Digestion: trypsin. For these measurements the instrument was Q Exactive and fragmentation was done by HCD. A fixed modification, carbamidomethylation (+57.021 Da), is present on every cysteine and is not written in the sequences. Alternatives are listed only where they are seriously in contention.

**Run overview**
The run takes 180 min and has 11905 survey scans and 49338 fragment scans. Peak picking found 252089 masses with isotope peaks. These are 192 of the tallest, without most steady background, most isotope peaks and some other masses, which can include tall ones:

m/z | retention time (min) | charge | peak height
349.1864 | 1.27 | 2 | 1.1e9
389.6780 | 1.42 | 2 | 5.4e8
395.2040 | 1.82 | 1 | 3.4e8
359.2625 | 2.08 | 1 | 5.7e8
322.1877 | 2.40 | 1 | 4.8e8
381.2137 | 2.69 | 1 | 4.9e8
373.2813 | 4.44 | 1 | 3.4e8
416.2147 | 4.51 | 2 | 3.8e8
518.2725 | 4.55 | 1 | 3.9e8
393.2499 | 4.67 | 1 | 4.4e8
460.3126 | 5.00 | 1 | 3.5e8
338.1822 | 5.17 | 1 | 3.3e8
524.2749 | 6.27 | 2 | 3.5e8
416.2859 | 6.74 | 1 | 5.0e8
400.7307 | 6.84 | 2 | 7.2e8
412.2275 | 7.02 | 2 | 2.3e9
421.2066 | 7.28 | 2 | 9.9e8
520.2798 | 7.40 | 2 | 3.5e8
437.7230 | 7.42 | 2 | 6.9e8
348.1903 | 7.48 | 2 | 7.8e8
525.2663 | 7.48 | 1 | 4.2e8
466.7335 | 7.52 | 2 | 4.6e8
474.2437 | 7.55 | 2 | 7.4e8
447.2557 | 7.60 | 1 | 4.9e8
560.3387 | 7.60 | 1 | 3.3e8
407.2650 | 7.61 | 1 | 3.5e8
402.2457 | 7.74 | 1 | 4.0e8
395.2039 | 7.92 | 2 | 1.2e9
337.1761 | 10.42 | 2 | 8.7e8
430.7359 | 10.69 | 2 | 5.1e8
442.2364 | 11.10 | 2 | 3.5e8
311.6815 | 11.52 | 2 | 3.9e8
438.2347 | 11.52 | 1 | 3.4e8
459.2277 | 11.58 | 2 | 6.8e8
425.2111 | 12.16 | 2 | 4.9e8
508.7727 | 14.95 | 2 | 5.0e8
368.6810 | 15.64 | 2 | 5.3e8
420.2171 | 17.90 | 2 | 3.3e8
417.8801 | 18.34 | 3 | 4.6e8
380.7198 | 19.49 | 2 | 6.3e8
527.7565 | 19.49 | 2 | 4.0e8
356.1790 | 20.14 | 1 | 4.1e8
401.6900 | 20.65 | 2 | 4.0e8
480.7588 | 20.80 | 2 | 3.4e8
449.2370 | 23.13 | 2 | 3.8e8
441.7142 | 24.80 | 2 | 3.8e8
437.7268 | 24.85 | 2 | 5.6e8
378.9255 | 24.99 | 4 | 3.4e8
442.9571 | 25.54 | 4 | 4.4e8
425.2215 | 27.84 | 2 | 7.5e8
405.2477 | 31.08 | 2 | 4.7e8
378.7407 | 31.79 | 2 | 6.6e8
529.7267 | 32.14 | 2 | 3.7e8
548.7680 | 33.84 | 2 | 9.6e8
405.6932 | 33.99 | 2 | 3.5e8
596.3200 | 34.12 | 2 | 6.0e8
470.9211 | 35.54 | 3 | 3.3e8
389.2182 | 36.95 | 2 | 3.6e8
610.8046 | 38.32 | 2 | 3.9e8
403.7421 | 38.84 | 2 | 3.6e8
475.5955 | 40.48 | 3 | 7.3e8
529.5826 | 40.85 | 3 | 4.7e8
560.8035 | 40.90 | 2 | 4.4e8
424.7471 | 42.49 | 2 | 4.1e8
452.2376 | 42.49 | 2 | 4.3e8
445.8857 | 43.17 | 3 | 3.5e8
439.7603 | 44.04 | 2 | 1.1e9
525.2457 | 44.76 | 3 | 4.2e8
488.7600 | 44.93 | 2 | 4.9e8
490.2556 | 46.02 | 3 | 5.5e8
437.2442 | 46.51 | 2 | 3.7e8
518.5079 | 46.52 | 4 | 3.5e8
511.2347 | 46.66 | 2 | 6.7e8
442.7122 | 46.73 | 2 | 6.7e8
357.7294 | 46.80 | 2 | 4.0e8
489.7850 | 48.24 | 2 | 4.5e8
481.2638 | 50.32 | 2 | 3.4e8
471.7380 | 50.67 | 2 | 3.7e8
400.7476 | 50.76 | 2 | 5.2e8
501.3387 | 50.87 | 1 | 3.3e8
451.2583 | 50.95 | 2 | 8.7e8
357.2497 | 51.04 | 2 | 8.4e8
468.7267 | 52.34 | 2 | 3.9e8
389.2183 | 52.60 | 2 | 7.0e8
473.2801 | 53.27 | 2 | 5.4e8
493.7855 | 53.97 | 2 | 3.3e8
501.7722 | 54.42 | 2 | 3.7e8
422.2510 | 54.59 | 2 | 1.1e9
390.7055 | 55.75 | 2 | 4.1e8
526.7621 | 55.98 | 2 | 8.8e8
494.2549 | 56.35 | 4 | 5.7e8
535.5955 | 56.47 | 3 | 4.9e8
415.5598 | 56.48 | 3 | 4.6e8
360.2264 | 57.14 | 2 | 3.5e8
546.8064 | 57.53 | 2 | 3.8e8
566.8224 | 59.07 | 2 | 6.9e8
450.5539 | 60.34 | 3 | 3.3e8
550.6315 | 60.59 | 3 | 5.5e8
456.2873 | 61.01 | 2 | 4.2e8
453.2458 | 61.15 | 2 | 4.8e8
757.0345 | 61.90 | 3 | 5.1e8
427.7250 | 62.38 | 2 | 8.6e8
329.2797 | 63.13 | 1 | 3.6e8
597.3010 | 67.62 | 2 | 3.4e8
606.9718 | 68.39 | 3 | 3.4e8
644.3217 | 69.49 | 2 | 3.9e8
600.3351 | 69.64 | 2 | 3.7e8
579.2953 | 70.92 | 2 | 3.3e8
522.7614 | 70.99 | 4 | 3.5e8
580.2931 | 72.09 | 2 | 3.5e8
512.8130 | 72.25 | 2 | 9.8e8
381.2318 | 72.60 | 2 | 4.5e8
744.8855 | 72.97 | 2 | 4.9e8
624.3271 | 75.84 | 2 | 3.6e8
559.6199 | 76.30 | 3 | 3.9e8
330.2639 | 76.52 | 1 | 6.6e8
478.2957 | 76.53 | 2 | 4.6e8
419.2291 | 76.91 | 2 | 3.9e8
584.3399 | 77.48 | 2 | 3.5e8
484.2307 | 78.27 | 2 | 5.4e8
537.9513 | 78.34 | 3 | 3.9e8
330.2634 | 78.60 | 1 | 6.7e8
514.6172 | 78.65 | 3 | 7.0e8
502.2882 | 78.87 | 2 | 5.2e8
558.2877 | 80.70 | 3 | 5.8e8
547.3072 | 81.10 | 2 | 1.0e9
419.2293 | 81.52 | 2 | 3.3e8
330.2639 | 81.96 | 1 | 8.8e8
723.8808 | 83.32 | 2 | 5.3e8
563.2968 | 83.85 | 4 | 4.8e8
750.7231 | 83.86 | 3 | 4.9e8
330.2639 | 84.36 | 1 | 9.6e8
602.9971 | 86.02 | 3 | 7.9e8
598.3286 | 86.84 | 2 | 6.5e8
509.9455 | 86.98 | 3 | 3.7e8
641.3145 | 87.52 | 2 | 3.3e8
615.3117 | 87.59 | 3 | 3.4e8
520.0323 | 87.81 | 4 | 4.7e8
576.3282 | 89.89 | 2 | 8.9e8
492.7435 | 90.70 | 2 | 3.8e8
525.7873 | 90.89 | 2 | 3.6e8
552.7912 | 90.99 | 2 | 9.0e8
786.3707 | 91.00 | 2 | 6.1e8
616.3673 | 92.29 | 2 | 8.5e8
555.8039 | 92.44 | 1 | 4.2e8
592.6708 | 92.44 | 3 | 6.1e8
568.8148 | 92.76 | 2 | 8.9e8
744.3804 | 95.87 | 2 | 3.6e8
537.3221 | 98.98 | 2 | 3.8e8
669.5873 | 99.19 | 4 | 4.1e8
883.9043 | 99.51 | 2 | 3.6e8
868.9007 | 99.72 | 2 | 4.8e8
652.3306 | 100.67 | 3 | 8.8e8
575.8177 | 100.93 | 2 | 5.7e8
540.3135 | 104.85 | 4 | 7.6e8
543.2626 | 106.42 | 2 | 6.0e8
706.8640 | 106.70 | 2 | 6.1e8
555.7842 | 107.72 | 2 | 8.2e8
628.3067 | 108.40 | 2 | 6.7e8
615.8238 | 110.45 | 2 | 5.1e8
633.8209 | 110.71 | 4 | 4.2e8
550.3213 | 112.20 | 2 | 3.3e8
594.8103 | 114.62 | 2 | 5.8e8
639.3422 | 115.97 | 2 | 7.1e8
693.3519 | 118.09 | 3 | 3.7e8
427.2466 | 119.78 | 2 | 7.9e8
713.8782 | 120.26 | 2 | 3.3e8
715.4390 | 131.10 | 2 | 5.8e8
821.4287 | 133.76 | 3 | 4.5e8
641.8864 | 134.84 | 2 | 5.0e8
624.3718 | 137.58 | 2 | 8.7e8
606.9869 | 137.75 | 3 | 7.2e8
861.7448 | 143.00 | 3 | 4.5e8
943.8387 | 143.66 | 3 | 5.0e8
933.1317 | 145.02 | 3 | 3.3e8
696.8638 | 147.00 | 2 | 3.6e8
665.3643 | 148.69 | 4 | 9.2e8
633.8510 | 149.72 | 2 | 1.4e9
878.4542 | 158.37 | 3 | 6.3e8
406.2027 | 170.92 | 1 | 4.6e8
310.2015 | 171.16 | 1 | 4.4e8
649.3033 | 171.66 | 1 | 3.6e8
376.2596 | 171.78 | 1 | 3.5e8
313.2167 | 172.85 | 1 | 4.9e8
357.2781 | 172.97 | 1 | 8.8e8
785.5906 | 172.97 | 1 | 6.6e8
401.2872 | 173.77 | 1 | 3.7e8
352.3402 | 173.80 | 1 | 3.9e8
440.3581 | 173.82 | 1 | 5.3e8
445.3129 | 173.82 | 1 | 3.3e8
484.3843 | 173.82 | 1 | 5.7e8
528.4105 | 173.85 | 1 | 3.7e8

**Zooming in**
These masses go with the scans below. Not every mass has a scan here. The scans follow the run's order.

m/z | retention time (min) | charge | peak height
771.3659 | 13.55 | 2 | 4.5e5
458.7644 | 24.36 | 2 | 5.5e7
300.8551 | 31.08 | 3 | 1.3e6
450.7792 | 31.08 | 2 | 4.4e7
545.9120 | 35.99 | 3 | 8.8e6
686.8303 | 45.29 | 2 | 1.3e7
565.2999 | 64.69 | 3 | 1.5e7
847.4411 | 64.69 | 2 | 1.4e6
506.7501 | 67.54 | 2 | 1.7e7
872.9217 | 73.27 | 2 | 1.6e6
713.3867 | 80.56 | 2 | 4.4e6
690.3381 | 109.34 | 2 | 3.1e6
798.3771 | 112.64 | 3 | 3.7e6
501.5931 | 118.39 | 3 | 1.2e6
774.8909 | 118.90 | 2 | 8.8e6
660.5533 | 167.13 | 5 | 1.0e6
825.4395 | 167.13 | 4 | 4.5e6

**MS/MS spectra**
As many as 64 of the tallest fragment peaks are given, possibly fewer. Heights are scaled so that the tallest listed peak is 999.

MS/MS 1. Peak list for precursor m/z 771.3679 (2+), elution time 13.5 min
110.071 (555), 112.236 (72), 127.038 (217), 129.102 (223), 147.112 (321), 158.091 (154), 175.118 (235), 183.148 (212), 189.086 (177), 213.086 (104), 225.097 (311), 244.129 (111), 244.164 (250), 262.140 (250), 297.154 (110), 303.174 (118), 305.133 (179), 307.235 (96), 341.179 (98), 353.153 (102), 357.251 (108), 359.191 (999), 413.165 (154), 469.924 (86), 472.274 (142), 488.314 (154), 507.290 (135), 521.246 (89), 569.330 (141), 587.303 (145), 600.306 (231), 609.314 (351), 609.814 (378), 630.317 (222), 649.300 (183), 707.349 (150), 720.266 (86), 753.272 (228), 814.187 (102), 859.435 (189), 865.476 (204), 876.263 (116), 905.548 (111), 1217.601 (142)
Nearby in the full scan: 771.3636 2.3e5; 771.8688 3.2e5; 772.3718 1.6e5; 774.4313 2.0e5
Fragment ions: none made
ID: no confident match

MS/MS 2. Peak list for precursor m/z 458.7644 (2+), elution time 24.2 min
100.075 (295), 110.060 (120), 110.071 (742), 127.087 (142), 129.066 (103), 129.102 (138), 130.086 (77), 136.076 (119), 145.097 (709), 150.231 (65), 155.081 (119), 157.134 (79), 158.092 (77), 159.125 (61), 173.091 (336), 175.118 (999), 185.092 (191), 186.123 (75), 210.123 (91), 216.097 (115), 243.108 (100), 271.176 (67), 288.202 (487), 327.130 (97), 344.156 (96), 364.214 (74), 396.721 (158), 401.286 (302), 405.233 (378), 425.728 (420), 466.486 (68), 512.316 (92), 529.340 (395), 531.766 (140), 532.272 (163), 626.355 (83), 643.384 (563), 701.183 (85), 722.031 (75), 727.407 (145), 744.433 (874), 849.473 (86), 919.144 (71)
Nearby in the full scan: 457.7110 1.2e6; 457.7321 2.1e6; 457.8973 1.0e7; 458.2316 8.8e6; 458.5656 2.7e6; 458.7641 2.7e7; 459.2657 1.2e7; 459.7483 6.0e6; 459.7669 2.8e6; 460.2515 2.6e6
Fragment ions: 175.118 (y1), 288.202 (y2), 401.286 (y3), 529.340 (y4), 643.384 (y5), 744.433 (y6), 173.091 (b2), 158.092 (y1-NH3), 271.176 (y2-NH3), 512.316 (y4-NH3), 626.355 (y5-NH3), 727.407 (y6-NH3), 155.081 (b2-H2O), 145.097 (a2), 216.097 (internal-TN), 243.108 (internal-NQ), 344.156 (internal-TNQ)
ID: ATTNQLIR [very strong]

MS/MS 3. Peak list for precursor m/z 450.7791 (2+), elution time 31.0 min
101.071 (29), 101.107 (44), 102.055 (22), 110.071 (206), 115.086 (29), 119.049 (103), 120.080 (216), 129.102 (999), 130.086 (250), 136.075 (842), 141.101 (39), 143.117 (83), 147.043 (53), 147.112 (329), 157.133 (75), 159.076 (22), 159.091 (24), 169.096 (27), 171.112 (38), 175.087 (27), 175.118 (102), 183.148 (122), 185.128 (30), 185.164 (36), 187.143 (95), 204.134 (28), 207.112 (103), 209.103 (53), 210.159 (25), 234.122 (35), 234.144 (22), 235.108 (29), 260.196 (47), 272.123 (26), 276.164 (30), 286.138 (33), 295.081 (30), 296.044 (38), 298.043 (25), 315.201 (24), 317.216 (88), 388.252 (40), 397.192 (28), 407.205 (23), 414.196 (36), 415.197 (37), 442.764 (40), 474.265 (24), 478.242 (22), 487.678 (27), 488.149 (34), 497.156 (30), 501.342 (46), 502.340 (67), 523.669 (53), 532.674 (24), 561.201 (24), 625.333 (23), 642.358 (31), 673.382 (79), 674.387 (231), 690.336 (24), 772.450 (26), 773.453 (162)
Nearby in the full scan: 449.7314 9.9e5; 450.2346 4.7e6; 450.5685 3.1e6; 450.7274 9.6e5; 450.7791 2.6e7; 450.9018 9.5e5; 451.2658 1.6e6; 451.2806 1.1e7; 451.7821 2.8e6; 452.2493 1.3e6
Fragment ions: 147.112 (y1), 260.196 (y2), 317.216 (y3), 388.252 (y4), 501.342 (y5), 673.382 (y7), 772.450 (y8), 129.102 (y1-H2O), 130.086 (y1-NH3), 210.159 (b2-H2O), 101.107 (a1)
ID: KVGDLAGIK [very strong]

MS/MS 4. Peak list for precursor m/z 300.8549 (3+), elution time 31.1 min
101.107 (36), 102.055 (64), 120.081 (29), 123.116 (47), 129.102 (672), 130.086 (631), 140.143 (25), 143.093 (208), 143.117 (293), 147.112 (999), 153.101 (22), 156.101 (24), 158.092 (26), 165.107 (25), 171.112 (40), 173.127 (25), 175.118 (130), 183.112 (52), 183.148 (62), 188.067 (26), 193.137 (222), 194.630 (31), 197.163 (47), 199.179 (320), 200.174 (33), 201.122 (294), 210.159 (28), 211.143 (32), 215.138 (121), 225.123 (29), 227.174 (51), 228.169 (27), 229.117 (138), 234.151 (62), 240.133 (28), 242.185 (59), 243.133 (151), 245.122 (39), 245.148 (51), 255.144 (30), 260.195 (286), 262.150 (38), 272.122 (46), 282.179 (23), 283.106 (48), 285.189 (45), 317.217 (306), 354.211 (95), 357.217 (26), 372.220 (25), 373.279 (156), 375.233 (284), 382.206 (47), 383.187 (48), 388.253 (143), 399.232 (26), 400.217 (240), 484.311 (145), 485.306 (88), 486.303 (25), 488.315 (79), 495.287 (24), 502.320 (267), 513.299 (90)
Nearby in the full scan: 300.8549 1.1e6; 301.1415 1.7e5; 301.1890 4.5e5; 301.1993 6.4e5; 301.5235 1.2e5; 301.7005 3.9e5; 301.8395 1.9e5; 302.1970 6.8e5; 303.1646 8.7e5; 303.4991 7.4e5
Same neutral mass as scan 3, in a different charge state and at about the same time. Recurring here: that scan's y1, y2, y3 and y4.
Fragment ions: 147.112 (y1), 260.195 (y2), 317.217 (y3), 388.253 (y4), 194.630 (y4²⁺), 228.169 (b2), 285.189 (b3), 400.217 (b4), 513.299 (b5), 129.102 (y1-H2O), 130.086 (y1-NH3), 242.185 (y2-H2O), 484.311 (y5-NH3), 210.159 (b2-H2O), 211.143 (b2-NH3), 382.206 (b4-H2O), 383.187 (b4-NH3), 495.287 (b5-H2O), 101.107 (a1), 200.174 (a2), 372.220 (a4), 485.306 (a5), 143.117 (internal-GI-CO), 171.112 (internal-GI), 201.122 (internal-DL-CO), 229.117 (internal-DL), 272.122 (internal-VGD)
ID: KVGDLAGIK [very strong]

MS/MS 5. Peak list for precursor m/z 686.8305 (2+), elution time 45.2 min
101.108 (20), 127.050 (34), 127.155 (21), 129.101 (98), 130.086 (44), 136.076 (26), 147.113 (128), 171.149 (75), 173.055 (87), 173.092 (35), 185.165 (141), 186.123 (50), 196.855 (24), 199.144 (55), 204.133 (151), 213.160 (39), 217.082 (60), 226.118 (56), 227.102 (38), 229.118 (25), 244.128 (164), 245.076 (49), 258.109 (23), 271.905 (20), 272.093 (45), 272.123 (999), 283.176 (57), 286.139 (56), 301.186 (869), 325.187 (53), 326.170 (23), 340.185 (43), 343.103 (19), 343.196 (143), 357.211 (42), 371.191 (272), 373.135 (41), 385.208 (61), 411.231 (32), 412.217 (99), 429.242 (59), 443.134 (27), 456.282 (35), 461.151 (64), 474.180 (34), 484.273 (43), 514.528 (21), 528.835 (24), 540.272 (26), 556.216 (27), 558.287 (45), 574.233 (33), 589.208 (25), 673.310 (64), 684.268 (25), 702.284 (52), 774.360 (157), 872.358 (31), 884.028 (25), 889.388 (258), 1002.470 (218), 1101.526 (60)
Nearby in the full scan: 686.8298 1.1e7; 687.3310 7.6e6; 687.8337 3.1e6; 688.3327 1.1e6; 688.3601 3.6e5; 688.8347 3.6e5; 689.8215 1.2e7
Fragment ions: 147.113 (y1), 204.133 (y2), 301.186 (y3), 429.242 (y4), 558.287 (y5), 673.310 (y6), 774.360 (y7), 889.388 (y8), 1002.470 (y9), 173.055 (b2), 272.123 (b3), 371.191 (b4), 484.273 (b5), 129.101 (y1-H2O), 130.086 (y1-NH3), 186.123 (y2-H2O), 283.176 (y3-H2O), 411.231 (y4-H2O), 412.217 (y4-NH3), 540.272 (y5-H2O), 872.358 (y8-NH3), 244.128 (a3), 343.196 (a4), 456.282 (a5), 171.149 (internal-VV-CO), 185.165 (internal-VI-CO), 199.144 (internal-VV), 213.160 (internal-VI), 217.082 (internal-DT), 226.118 (internal-QP), 229.118 (internal-ID), 245.076 (internal-DE), 258.109 (internal-EQ), 373.135 (internal-DEQ), 461.151 (internal-DTDE), 474.180 (internal-TDEQ), 101.108 (imm K)
ID: GDVVIDTDEQPGK [very strong]

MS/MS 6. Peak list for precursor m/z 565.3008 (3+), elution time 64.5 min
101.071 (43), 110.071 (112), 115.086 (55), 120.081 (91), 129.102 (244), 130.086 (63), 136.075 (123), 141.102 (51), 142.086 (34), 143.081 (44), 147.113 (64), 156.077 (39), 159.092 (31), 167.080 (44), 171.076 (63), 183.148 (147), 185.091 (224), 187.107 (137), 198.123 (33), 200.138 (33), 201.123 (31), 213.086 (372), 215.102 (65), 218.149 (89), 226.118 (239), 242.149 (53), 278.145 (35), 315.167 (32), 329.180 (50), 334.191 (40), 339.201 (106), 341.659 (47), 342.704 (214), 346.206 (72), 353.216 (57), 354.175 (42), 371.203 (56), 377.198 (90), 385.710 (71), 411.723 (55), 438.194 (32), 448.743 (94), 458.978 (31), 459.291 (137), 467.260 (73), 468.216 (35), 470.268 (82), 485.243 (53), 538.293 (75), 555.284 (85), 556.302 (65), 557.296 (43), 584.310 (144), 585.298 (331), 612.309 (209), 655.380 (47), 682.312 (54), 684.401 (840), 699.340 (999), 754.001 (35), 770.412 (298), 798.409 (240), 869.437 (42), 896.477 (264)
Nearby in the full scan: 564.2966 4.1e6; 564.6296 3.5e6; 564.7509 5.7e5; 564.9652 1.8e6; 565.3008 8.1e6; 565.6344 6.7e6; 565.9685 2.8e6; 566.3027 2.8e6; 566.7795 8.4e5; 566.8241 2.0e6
Fragment ions: 147.113 (y1), 218.149 (y2), 346.206 (y3), 459.291 (y4), 684.401 (y6), 342.704 (y6²⁺), 896.477 (y8), 448.743 (y8²⁺), 215.102 (b2), 371.203 (b3), 470.268 (b4), 585.298 (b5), 699.340 (b6), 798.409 (b7), 129.102 (y1-H2O), 130.086 (y1-NH3), 200.138 (y2-H2O), 201.123 (y2-NH3), 329.180 (y3-NH3), 334.191 (y6-NH3²⁺), 354.175 (b3-NH3), 682.312 (b6-NH3), 341.659 (b6-NH3²⁺), 187.107 (a2), 770.412 (a7), 185.091 (internal-PD-CO), 198.123 (internal-PQ-CO), 213.086 (internal-PD), 226.118 (internal-PQ), 242.149 (internal-QL), 339.201 (internal-PQL), 438.194 (internal-PDPQ), 467.260 (internal-PQLQ), 485.243 (internal-RVDN), 538.293 (internal-PQLQA), 101.071 (imm Q)
ID: DVRVDNVPDPQLQAK [very strong]

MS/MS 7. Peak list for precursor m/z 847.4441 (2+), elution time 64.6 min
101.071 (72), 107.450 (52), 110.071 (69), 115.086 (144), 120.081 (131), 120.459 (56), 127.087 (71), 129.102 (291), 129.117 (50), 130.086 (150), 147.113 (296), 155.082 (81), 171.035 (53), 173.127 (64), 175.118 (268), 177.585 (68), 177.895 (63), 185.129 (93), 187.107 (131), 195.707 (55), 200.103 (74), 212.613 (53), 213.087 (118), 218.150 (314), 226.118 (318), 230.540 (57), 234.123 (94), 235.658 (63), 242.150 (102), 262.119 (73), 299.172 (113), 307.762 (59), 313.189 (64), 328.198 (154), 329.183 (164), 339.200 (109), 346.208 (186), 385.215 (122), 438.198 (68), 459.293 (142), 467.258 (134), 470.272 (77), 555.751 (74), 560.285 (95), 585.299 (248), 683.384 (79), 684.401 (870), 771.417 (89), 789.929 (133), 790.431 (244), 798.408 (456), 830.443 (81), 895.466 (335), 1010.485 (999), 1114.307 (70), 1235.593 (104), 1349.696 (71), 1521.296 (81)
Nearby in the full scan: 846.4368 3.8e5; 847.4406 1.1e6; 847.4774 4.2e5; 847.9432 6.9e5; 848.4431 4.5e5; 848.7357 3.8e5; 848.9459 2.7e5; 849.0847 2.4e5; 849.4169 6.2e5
The same neutral mass as scan 6, in a different charge state and at about the same time. Shared peaks include scan 6's b4, b5, b7, y1, y2, y3, y4 and y6.
Fragment ions: 147.113 (y1), 218.150 (y2), 346.208 (y3), 459.293 (y4), 684.401 (y6), 789.929 (y14²⁺), 470.272 (b4), 585.299 (b5), 798.408 (b7), 895.466 (b8), 1010.485 (b9), 1235.593 (b11), 129.102 (y1-H2O), 130.086 (y1-NH3), 328.198 (y3-H2O), 329.183 (y3-NH3), 187.107 (a2), 200.103 (internal-QA), 213.087 (internal-PD), 226.118 (internal-PQ), 242.150 (internal-QL), 313.189 (internal-LQA), 339.200 (internal-PQL), 438.198 (internal-PDPQ), 467.258 (internal-PQLQ), 101.071 (imm Q), 790.431 (y14²⁺ iso1)
ID: DVRVDNVPDPQLQAK [very strong]

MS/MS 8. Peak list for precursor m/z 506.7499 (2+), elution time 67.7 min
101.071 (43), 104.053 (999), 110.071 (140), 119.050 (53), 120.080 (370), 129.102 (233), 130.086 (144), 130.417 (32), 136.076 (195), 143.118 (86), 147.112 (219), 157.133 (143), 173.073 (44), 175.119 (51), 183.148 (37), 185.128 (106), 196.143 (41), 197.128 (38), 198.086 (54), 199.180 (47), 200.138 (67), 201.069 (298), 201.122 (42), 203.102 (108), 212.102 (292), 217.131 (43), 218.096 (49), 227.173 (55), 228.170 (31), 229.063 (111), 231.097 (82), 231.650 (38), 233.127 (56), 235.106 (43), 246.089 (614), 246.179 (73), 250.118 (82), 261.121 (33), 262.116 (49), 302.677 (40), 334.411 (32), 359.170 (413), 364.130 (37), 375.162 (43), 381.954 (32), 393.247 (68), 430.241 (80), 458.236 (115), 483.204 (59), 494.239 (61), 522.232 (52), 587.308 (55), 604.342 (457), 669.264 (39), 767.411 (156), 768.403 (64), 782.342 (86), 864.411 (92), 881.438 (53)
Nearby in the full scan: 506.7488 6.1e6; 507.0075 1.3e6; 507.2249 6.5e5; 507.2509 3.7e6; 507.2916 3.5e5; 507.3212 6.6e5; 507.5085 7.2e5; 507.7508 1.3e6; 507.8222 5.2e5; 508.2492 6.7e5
Fragment ions: 147.112 (y1), 246.179 (y2), 393.247 (y3), 604.342 (y5), 302.677 (y5²⁺), 767.411 (y6), 881.438 (y7), 246.089 (b2), 129.102 (y1-H2O), 130.086 (y1-NH3), 228.170 (y2-H2O), 864.411 (y7-NH3), 229.063 (b2-NH3), 218.096 (a2), 212.102 (internal-PN), 233.127 (internal-YP-CO), 261.121 (internal-YP), 262.116 (internal-NF), 359.170 (internal-PNF), 375.162 (internal-NYP), 458.236 (internal-PNFV), 522.232 (internal-YPNF), 104.053 (imm M), 120.080 (imm F), 136.076 (imm Y)
ID: MNYPNFVK [strong]

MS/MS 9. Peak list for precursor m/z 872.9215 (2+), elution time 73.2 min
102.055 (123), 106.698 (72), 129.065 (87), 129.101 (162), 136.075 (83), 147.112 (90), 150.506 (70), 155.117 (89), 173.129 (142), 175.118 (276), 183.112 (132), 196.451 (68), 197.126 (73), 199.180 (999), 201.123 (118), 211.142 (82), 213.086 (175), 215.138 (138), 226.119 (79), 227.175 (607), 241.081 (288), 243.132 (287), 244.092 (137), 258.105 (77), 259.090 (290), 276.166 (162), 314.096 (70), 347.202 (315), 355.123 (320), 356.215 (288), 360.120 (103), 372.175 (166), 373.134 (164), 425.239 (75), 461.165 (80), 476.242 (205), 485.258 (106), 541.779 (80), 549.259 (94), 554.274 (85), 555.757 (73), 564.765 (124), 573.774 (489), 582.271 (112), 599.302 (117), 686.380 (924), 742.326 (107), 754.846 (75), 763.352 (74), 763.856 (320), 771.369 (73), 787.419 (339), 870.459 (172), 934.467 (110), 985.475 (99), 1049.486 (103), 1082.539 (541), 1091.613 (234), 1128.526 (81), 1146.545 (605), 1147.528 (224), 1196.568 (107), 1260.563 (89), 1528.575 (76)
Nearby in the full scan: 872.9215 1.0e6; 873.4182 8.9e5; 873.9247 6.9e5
Fragment ions: 175.118 (y1), 276.166 (y2), 347.202 (y3), 476.242 (y4), 686.380 (y6), 787.419 (y7), 934.467 (y8), 1049.486 (y9), 1146.545 (y10), 573.774 (y10²⁺), 227.175 (b2), 356.215 (b3), 485.258 (b4), 599.302 (b5), 870.459 (y8-CH4SO), 1082.539 (y10-CH4SO), 1128.526 (y10-H2O), 541.779 (y10-CH4SO²⁺), 564.765 (y10-H2O²⁺), 582.271 (b5-NH3), 199.180 (a2), 211.142 (internal-PL), 213.086 (internal-PD), 215.138 (internal-LE-CO), 241.081 (internal-EE-H2O), 243.132 (internal-LE), 244.092 (internal-EN), 259.090 (internal-EE), 355.123 (internal-EEN-H2O), 360.120 (internal-PDM(+15.99)), 372.175 (internal-LEE), 373.134 (internal-EEN), 461.165 (internal-PDM(+15.99)T), 102.055 (imm E)
ID: LLEENPDM(+15.99)TPLEATR [very strong]

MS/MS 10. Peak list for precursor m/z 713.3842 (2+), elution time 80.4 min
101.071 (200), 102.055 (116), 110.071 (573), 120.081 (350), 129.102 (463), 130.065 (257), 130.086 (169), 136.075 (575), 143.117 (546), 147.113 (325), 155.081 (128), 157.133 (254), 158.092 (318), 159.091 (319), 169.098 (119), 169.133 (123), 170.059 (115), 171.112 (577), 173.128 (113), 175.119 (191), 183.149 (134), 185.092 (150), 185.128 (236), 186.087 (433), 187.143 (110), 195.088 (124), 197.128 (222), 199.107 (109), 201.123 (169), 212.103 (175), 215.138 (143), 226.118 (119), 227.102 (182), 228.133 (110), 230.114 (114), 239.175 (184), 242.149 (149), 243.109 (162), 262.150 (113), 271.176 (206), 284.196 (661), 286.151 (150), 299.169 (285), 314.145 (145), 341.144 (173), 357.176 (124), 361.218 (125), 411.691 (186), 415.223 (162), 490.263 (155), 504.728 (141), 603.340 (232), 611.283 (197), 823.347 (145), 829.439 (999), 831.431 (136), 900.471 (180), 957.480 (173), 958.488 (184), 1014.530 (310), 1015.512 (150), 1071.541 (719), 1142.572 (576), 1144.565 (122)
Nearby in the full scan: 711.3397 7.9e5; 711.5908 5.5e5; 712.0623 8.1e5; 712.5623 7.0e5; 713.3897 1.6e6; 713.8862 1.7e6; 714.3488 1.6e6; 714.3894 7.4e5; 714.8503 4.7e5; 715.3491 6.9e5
Fragment ions: 175.119 (y1), 262.150 (y2), 361.218 (y3), 490.263 (y4), 603.340 (y5), 829.439 (y7), 415.223 (y7²⁺), 900.471 (y8), 1071.541 (y11), 1142.572 (y12), 171.112 (b2), 284.196 (b3), 158.092 (y1-NH3), 143.117 (a2), 186.087 (internal-AGG), 226.118 (internal-GAP), 242.149 (internal-IAG), 243.109 (internal-AGGG), 299.169 (internal-IAGG), 102.055 (imm E)
ID: GLIAGGGAPEIEVSR [very strong]

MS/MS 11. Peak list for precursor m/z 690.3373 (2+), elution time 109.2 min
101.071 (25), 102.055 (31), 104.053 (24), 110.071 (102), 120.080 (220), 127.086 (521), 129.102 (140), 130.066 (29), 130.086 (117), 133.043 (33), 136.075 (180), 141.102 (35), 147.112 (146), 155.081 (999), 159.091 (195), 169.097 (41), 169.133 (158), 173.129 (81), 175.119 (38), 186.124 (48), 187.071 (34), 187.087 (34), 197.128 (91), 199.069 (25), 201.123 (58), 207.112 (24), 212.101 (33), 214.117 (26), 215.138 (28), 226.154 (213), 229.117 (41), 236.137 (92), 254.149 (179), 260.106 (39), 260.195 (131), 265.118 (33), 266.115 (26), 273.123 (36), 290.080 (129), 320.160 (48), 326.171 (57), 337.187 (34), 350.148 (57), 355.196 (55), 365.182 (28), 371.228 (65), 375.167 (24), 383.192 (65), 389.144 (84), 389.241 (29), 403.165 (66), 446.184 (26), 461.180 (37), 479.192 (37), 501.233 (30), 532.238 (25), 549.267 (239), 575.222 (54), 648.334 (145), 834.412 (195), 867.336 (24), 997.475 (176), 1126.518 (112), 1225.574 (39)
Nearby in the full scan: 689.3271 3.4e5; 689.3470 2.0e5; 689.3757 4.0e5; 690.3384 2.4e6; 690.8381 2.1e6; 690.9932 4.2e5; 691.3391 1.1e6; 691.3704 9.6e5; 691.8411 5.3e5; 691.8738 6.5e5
Fragment ions: 147.112 (y1), 260.195 (y2), 389.241 (y3), 549.267 (y4), 648.334 (y5), 834.412 (y6), 997.475 (y7), 1126.518 (y8), 1225.574 (y9), 155.081 (b2), 254.149 (b3), 383.192 (b4), 129.102 (y1-H2O), 130.086 (y1-NH3), 371.228 (y3-H2O), 532.238 (y4-NH3), 236.137 (b3-H2O), 365.182 (b4-H2O), 127.086 (a2), 226.154 (a3), 355.196 (a4), 169.133 (internal-PV-CO), 197.128 (internal-PV), 201.123 (internal-VE-CO), 229.117 (internal-VE), 260.106 (internal-VC), 290.080 (internal-CE), 326.171 (internal-PVE), 350.148 (internal-YW), 389.144 (internal-VCE), 403.165 (internal-CEI), 446.184 (internal-WVC), 461.180 (internal-EYW-H2O), 479.192 (internal-EYW), 575.222 (internal-WVCE), 102.055 (imm E), 133.043 (imm C(cam)), 136.075 (imm Y), 159.091 (imm W)
ID: GPVEYWVCEIK [very strong]

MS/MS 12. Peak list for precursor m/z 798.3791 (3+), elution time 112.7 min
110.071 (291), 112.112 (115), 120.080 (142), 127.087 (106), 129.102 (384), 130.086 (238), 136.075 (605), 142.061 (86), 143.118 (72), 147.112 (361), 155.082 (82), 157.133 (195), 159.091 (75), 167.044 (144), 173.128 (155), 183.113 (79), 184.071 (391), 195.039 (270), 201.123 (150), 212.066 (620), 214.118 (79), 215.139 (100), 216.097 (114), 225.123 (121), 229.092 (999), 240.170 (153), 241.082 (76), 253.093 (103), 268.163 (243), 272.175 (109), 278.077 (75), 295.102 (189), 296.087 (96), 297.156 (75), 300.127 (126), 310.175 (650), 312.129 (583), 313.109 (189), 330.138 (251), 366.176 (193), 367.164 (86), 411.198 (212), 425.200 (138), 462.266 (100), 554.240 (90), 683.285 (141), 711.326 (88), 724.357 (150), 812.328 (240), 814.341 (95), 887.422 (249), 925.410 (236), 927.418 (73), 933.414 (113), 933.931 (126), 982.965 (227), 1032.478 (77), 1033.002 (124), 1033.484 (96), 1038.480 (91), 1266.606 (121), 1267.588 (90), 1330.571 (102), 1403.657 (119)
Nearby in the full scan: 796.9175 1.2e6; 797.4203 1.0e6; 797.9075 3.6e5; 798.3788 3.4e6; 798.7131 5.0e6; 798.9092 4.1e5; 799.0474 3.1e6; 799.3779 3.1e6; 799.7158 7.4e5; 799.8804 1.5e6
Fragment ions: 147.112 (y1), 310.175 (y2), 425.200 (y3), 554.240 (y4), 683.285 (y5), 812.328 (y6), 925.410 (y7), 1038.480 (y8), 1266.606 (y10), 1403.657 (y11), 933.414 (y15²⁺), 982.965 (y16²⁺), 1032.478 (y17²⁺), 129.102 (y1-H2O), 130.086 (y1-NH3), 1033.484 (b18-H2O²⁺), 201.123 (a2), 300.127 (internal-NNA), 366.176 (internal-HDL), 110.071 (imm H), 136.075 (imm Y)
ID: N(+0.98)LTVVNNAYHDLLIEEEDYK [weak] / NLTVVNNAYHDLLIEEEDYK selected as M+1 [very weak] / NLTVVNN(+0.98)AYHDLLIEEEDYK [very weak] / NLTVVN(+0.98)NAYHDLLIEEEDYK [very weak]

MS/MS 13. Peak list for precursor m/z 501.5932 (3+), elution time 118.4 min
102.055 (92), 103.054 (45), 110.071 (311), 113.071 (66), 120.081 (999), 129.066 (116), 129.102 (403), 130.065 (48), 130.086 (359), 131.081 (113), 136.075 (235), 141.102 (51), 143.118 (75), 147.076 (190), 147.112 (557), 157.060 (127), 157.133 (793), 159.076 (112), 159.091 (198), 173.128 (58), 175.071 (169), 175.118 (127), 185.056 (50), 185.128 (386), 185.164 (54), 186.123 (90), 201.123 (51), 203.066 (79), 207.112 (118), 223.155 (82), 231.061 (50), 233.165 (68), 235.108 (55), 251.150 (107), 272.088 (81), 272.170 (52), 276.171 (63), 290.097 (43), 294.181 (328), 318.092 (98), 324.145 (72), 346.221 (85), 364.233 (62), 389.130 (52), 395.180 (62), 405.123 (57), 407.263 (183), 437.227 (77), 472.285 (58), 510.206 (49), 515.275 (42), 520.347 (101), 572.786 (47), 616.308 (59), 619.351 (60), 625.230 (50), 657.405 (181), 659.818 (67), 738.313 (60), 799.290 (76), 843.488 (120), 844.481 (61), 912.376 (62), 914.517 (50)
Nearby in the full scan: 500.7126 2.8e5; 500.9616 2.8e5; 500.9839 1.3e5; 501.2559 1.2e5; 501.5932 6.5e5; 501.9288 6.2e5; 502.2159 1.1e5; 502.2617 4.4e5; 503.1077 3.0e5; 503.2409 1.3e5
Fragment ions: 147.112 (y1), 294.181 (y2), 407.263 (y3), 520.347 (y4), 657.405 (y5), 843.488 (y6), 914.517 (y7), 515.275 (y8²⁺), 572.786 (y9²⁺), 616.308 (y10²⁺), 659.818 (y11²⁺), 185.128 (b2), 129.102 (y1-H2O), 130.086 (y1-NH3), 276.171 (y2-H2O), 157.133 (a2), 131.081 (internal-AS-CO), 147.076 (internal-SS-CO), 157.060 (internal-SS-H2O), 159.076 (internal-AS), 175.071 (internal-SS), 185.056 (internal-SD-H2O), 203.066 (internal-SD), 223.155 (internal-HI-CO), 231.061 (internal-DD), 251.150 (internal-HI), 272.088 (internal-SSD-H2O), 290.097 (internal-SSD), 318.092 (internal-SDD), 324.145 (internal-WH), 364.233 (internal-HIL), 389.130 (internal-SDDA), 395.180 (internal-AWH), 405.123 (internal-SSDD), 437.227 (internal-WHI), 510.206 (internal-DAWH), 110.071 (imm H), 120.081 (imm F), 159.091 (imm W)
ID: LASSDDAWHILFK [very strong]

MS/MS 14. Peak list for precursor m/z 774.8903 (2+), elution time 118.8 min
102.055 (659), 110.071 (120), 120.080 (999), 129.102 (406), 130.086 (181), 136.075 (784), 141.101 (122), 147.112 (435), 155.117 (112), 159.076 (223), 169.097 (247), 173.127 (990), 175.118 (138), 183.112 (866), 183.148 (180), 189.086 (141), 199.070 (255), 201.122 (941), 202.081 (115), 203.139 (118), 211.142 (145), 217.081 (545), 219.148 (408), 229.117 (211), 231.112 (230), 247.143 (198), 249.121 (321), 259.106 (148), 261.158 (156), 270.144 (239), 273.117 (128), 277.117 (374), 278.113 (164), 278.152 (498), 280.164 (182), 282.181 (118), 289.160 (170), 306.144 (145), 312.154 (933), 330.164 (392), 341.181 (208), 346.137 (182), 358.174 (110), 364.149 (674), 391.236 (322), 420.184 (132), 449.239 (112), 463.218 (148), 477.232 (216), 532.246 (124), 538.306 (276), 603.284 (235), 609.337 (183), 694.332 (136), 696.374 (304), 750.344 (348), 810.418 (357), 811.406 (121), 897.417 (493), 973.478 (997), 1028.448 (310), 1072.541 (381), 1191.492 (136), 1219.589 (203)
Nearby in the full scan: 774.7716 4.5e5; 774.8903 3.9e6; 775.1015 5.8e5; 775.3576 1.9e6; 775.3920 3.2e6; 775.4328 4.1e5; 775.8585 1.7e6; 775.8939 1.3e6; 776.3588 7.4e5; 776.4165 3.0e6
Fragment ions: 147.112 (y1), 278.152 (y2), 391.236 (y3), 538.306 (y4), 609.337 (y5), 696.374 (y6), 810.418 (y7), 973.478 (y8), 1072.541 (y9), 201.122 (b2), 330.164 (b3), 477.232 (b4), 129.102 (y1-H2O), 130.086 (y1-NH3), 183.112 (b2-H2O), 312.154 (b3-H2O), 173.127 (a2), 449.239 (a4), 159.076 (internal-SA), 189.086 (internal-SE-CO), 199.070 (internal-SE-H2O), 202.081 (internal-NS), 217.081 (internal-SE), 219.148 (internal-FV-CO), 247.143 (internal-FV), 249.121 (internal-EF-CO), 259.106 (internal-EF-H2O), 261.158 (internal-FL), 273.117 (internal-NSA), 277.117 (internal-EF), 278.113 (internal-YN), 306.144 (internal-SAF), 346.137 (internal-SEF-H2O), 364.149 (internal-SEF), 420.184 (internal-NSAF), 463.218 (internal-SEFV), 102.055 (imm E), 120.080 (imm F), 136.075 (imm Y)
ID: LSEFVYNSAFLMK [weak] / LSEFVYNSAFIMK [weak]
Mass alone cannot separate the I and L versions.

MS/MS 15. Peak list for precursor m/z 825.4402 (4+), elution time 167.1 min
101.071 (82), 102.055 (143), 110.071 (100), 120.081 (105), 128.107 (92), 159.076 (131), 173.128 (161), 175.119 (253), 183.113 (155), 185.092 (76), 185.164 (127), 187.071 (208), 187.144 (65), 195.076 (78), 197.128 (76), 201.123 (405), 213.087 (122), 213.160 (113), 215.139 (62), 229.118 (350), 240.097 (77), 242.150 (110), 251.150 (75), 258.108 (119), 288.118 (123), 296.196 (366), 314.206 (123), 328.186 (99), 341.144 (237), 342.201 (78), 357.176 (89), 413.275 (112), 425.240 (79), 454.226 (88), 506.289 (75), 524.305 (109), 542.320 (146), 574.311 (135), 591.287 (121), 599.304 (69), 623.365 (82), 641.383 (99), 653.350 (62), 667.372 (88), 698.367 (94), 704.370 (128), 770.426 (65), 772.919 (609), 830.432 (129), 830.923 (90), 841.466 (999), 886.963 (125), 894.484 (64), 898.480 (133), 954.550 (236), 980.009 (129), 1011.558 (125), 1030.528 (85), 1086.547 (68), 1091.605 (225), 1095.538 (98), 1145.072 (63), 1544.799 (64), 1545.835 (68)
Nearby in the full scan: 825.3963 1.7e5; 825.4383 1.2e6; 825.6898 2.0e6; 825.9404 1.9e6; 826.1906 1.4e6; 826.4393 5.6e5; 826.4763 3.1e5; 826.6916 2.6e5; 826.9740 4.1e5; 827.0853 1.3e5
Fragment ions: 175.119 (y1), 574.311 (y4), 841.466 (y7), 954.550 (y8), 1091.605 (y9), 772.919 (y13²⁺), 830.432 (y14²⁺), 980.009 (y17²⁺), 1030.528 (y18²⁺), 201.123 (b2), 314.206 (b3), 413.275 (b4), 542.320 (b5), 641.383 (b6), 770.426 (b7), 898.480 (b8), 183.113 (b2-H2O), 296.196 (b3-H2O), 524.305 (b5-H2O), 173.128 (a2), 159.076 (internal-TG), 185.092 (internal-DP-CO), 185.164 (internal-IV-CO), 187.071 (internal-GE), 187.144 (internal-TI-CO), 197.128 (internal-TI-H2O), 213.087 (internal-DP), 213.160 (internal-IV), 215.139 (internal-TI), 229.118 (internal-VE), 240.097 (internal-EQ-H2O), 242.150 (internal-QL), 251.150 (internal-IH), 258.108 (internal-EQ), 288.118 (internal-ETG), 328.186 (internal-VEV), 341.144 (internal-PDQ), 342.201 (internal-IVE), 357.176 (internal-VEQ), 454.226 (internal-PDQI), 591.287 (internal-PDQIH), 704.370 (internal-PDQIHL), 101.071 (imm Q), 102.055 (imm E), 110.071 (imm H)
ID: VTIVEVEQLVETGELDPDQIHLPGIYVHR [very strong]

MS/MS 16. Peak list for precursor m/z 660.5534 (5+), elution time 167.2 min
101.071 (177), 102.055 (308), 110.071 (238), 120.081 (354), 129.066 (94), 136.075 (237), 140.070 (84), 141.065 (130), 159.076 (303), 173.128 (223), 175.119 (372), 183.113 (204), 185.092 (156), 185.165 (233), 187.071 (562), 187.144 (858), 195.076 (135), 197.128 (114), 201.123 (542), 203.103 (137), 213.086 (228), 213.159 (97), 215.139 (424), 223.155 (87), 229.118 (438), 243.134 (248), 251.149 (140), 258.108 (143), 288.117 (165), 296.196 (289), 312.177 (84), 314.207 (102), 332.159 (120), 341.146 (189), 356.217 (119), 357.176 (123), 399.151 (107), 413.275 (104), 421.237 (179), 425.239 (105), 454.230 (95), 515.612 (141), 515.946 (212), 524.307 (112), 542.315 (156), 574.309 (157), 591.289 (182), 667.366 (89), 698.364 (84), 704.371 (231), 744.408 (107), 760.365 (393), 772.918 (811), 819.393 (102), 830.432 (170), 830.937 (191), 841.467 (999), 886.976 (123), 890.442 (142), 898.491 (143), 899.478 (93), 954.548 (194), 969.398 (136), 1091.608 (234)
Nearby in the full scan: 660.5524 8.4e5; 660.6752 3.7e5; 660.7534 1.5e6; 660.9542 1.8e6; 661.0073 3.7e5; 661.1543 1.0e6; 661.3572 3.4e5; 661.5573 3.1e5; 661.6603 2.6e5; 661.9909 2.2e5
The same neutral mass as scan 15, in a different charge state and at about the same time. Shared peaks include scan 15's b8, y1, y4, y7, y8, y9, y13²⁺ and y14²⁺.
Fragment ions: 175.119 (y1), 312.177 (y2), 574.309 (y4), 744.408 (y6), 841.467 (y7), 421.237 (y7²⁺), 954.548 (y8), 1091.608 (y9), 772.918 (y13²⁺), 515.612 (y13³⁺), 830.432 (y14²⁺), 886.976 (y15²⁺), 201.123 (b2), 314.207 (b3), 413.275 (b4), 542.315 (b5), 898.491 (b8), 183.113 (b2-H2O), 296.196 (b3-H2O), 524.307 (b5-H2O), 173.128 (a2), 141.065 (internal-TG-H2O), 159.076 (internal-TG), 185.092 (internal-DP-CO), 185.165 (internal-IV-CO), 187.071 (internal-GE), 187.144 (internal-TI-CO), 197.128 (internal-TI-H2O), 213.086 (internal-DP), 213.159 (internal-IV), 215.139 (internal-TI), 223.155 (internal-IH-CO), 229.118 (internal-VE), 243.134 (internal-EL), 251.149 (internal-IH), 258.108 (internal-EQ), 288.117 (internal-ETG), 341.146 (internal-PDQ), 357.176 (internal-VEQ), 454.230 (internal-PDQI), 591.289 (internal-PDQIH), 704.371 (internal-PDQIHL), 101.071 (imm Q), 102.055 (imm E), 110.071 (imm H), 136.075 (imm Y), 515.946 (y13³⁺ iso1), 830.937 (y14²⁺ iso1)
ID: VTIVEVEQLVETGELDPDQIHLPGIYVHR [very strong]

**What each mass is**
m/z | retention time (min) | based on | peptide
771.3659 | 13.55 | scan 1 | unknown
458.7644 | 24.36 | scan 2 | ATTNQLIR
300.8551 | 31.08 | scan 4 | KVGDLAGIK
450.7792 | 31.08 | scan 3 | KVGDLAGIK
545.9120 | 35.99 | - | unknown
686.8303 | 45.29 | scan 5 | GDVVIDTDEQPGK
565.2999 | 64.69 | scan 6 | DVRVDNVPDPQLQAK
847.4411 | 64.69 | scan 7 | DVRVDNVPDPQLQAK
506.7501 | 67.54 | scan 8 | MNYPNFVK
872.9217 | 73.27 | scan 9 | LLEENPDM(+15.99)TPLEATR
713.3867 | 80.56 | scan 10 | GLIAGGGAPEIEVSR
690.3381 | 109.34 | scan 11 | GPVEYWVCEIK
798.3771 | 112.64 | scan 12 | N(+0.98)LTVVNNAYHDLLIEEEDYK (modification uncertain)
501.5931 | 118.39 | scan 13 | LASSDDAWHILFK
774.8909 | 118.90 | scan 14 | LSEFVYNSAFLMK (I or L uncertain)
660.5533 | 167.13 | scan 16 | VTIVEVEQLVETGELDPDQIHLPGIYVHR
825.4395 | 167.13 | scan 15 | VTIVEVEQLVETGELDPDQIHLPGIYVHR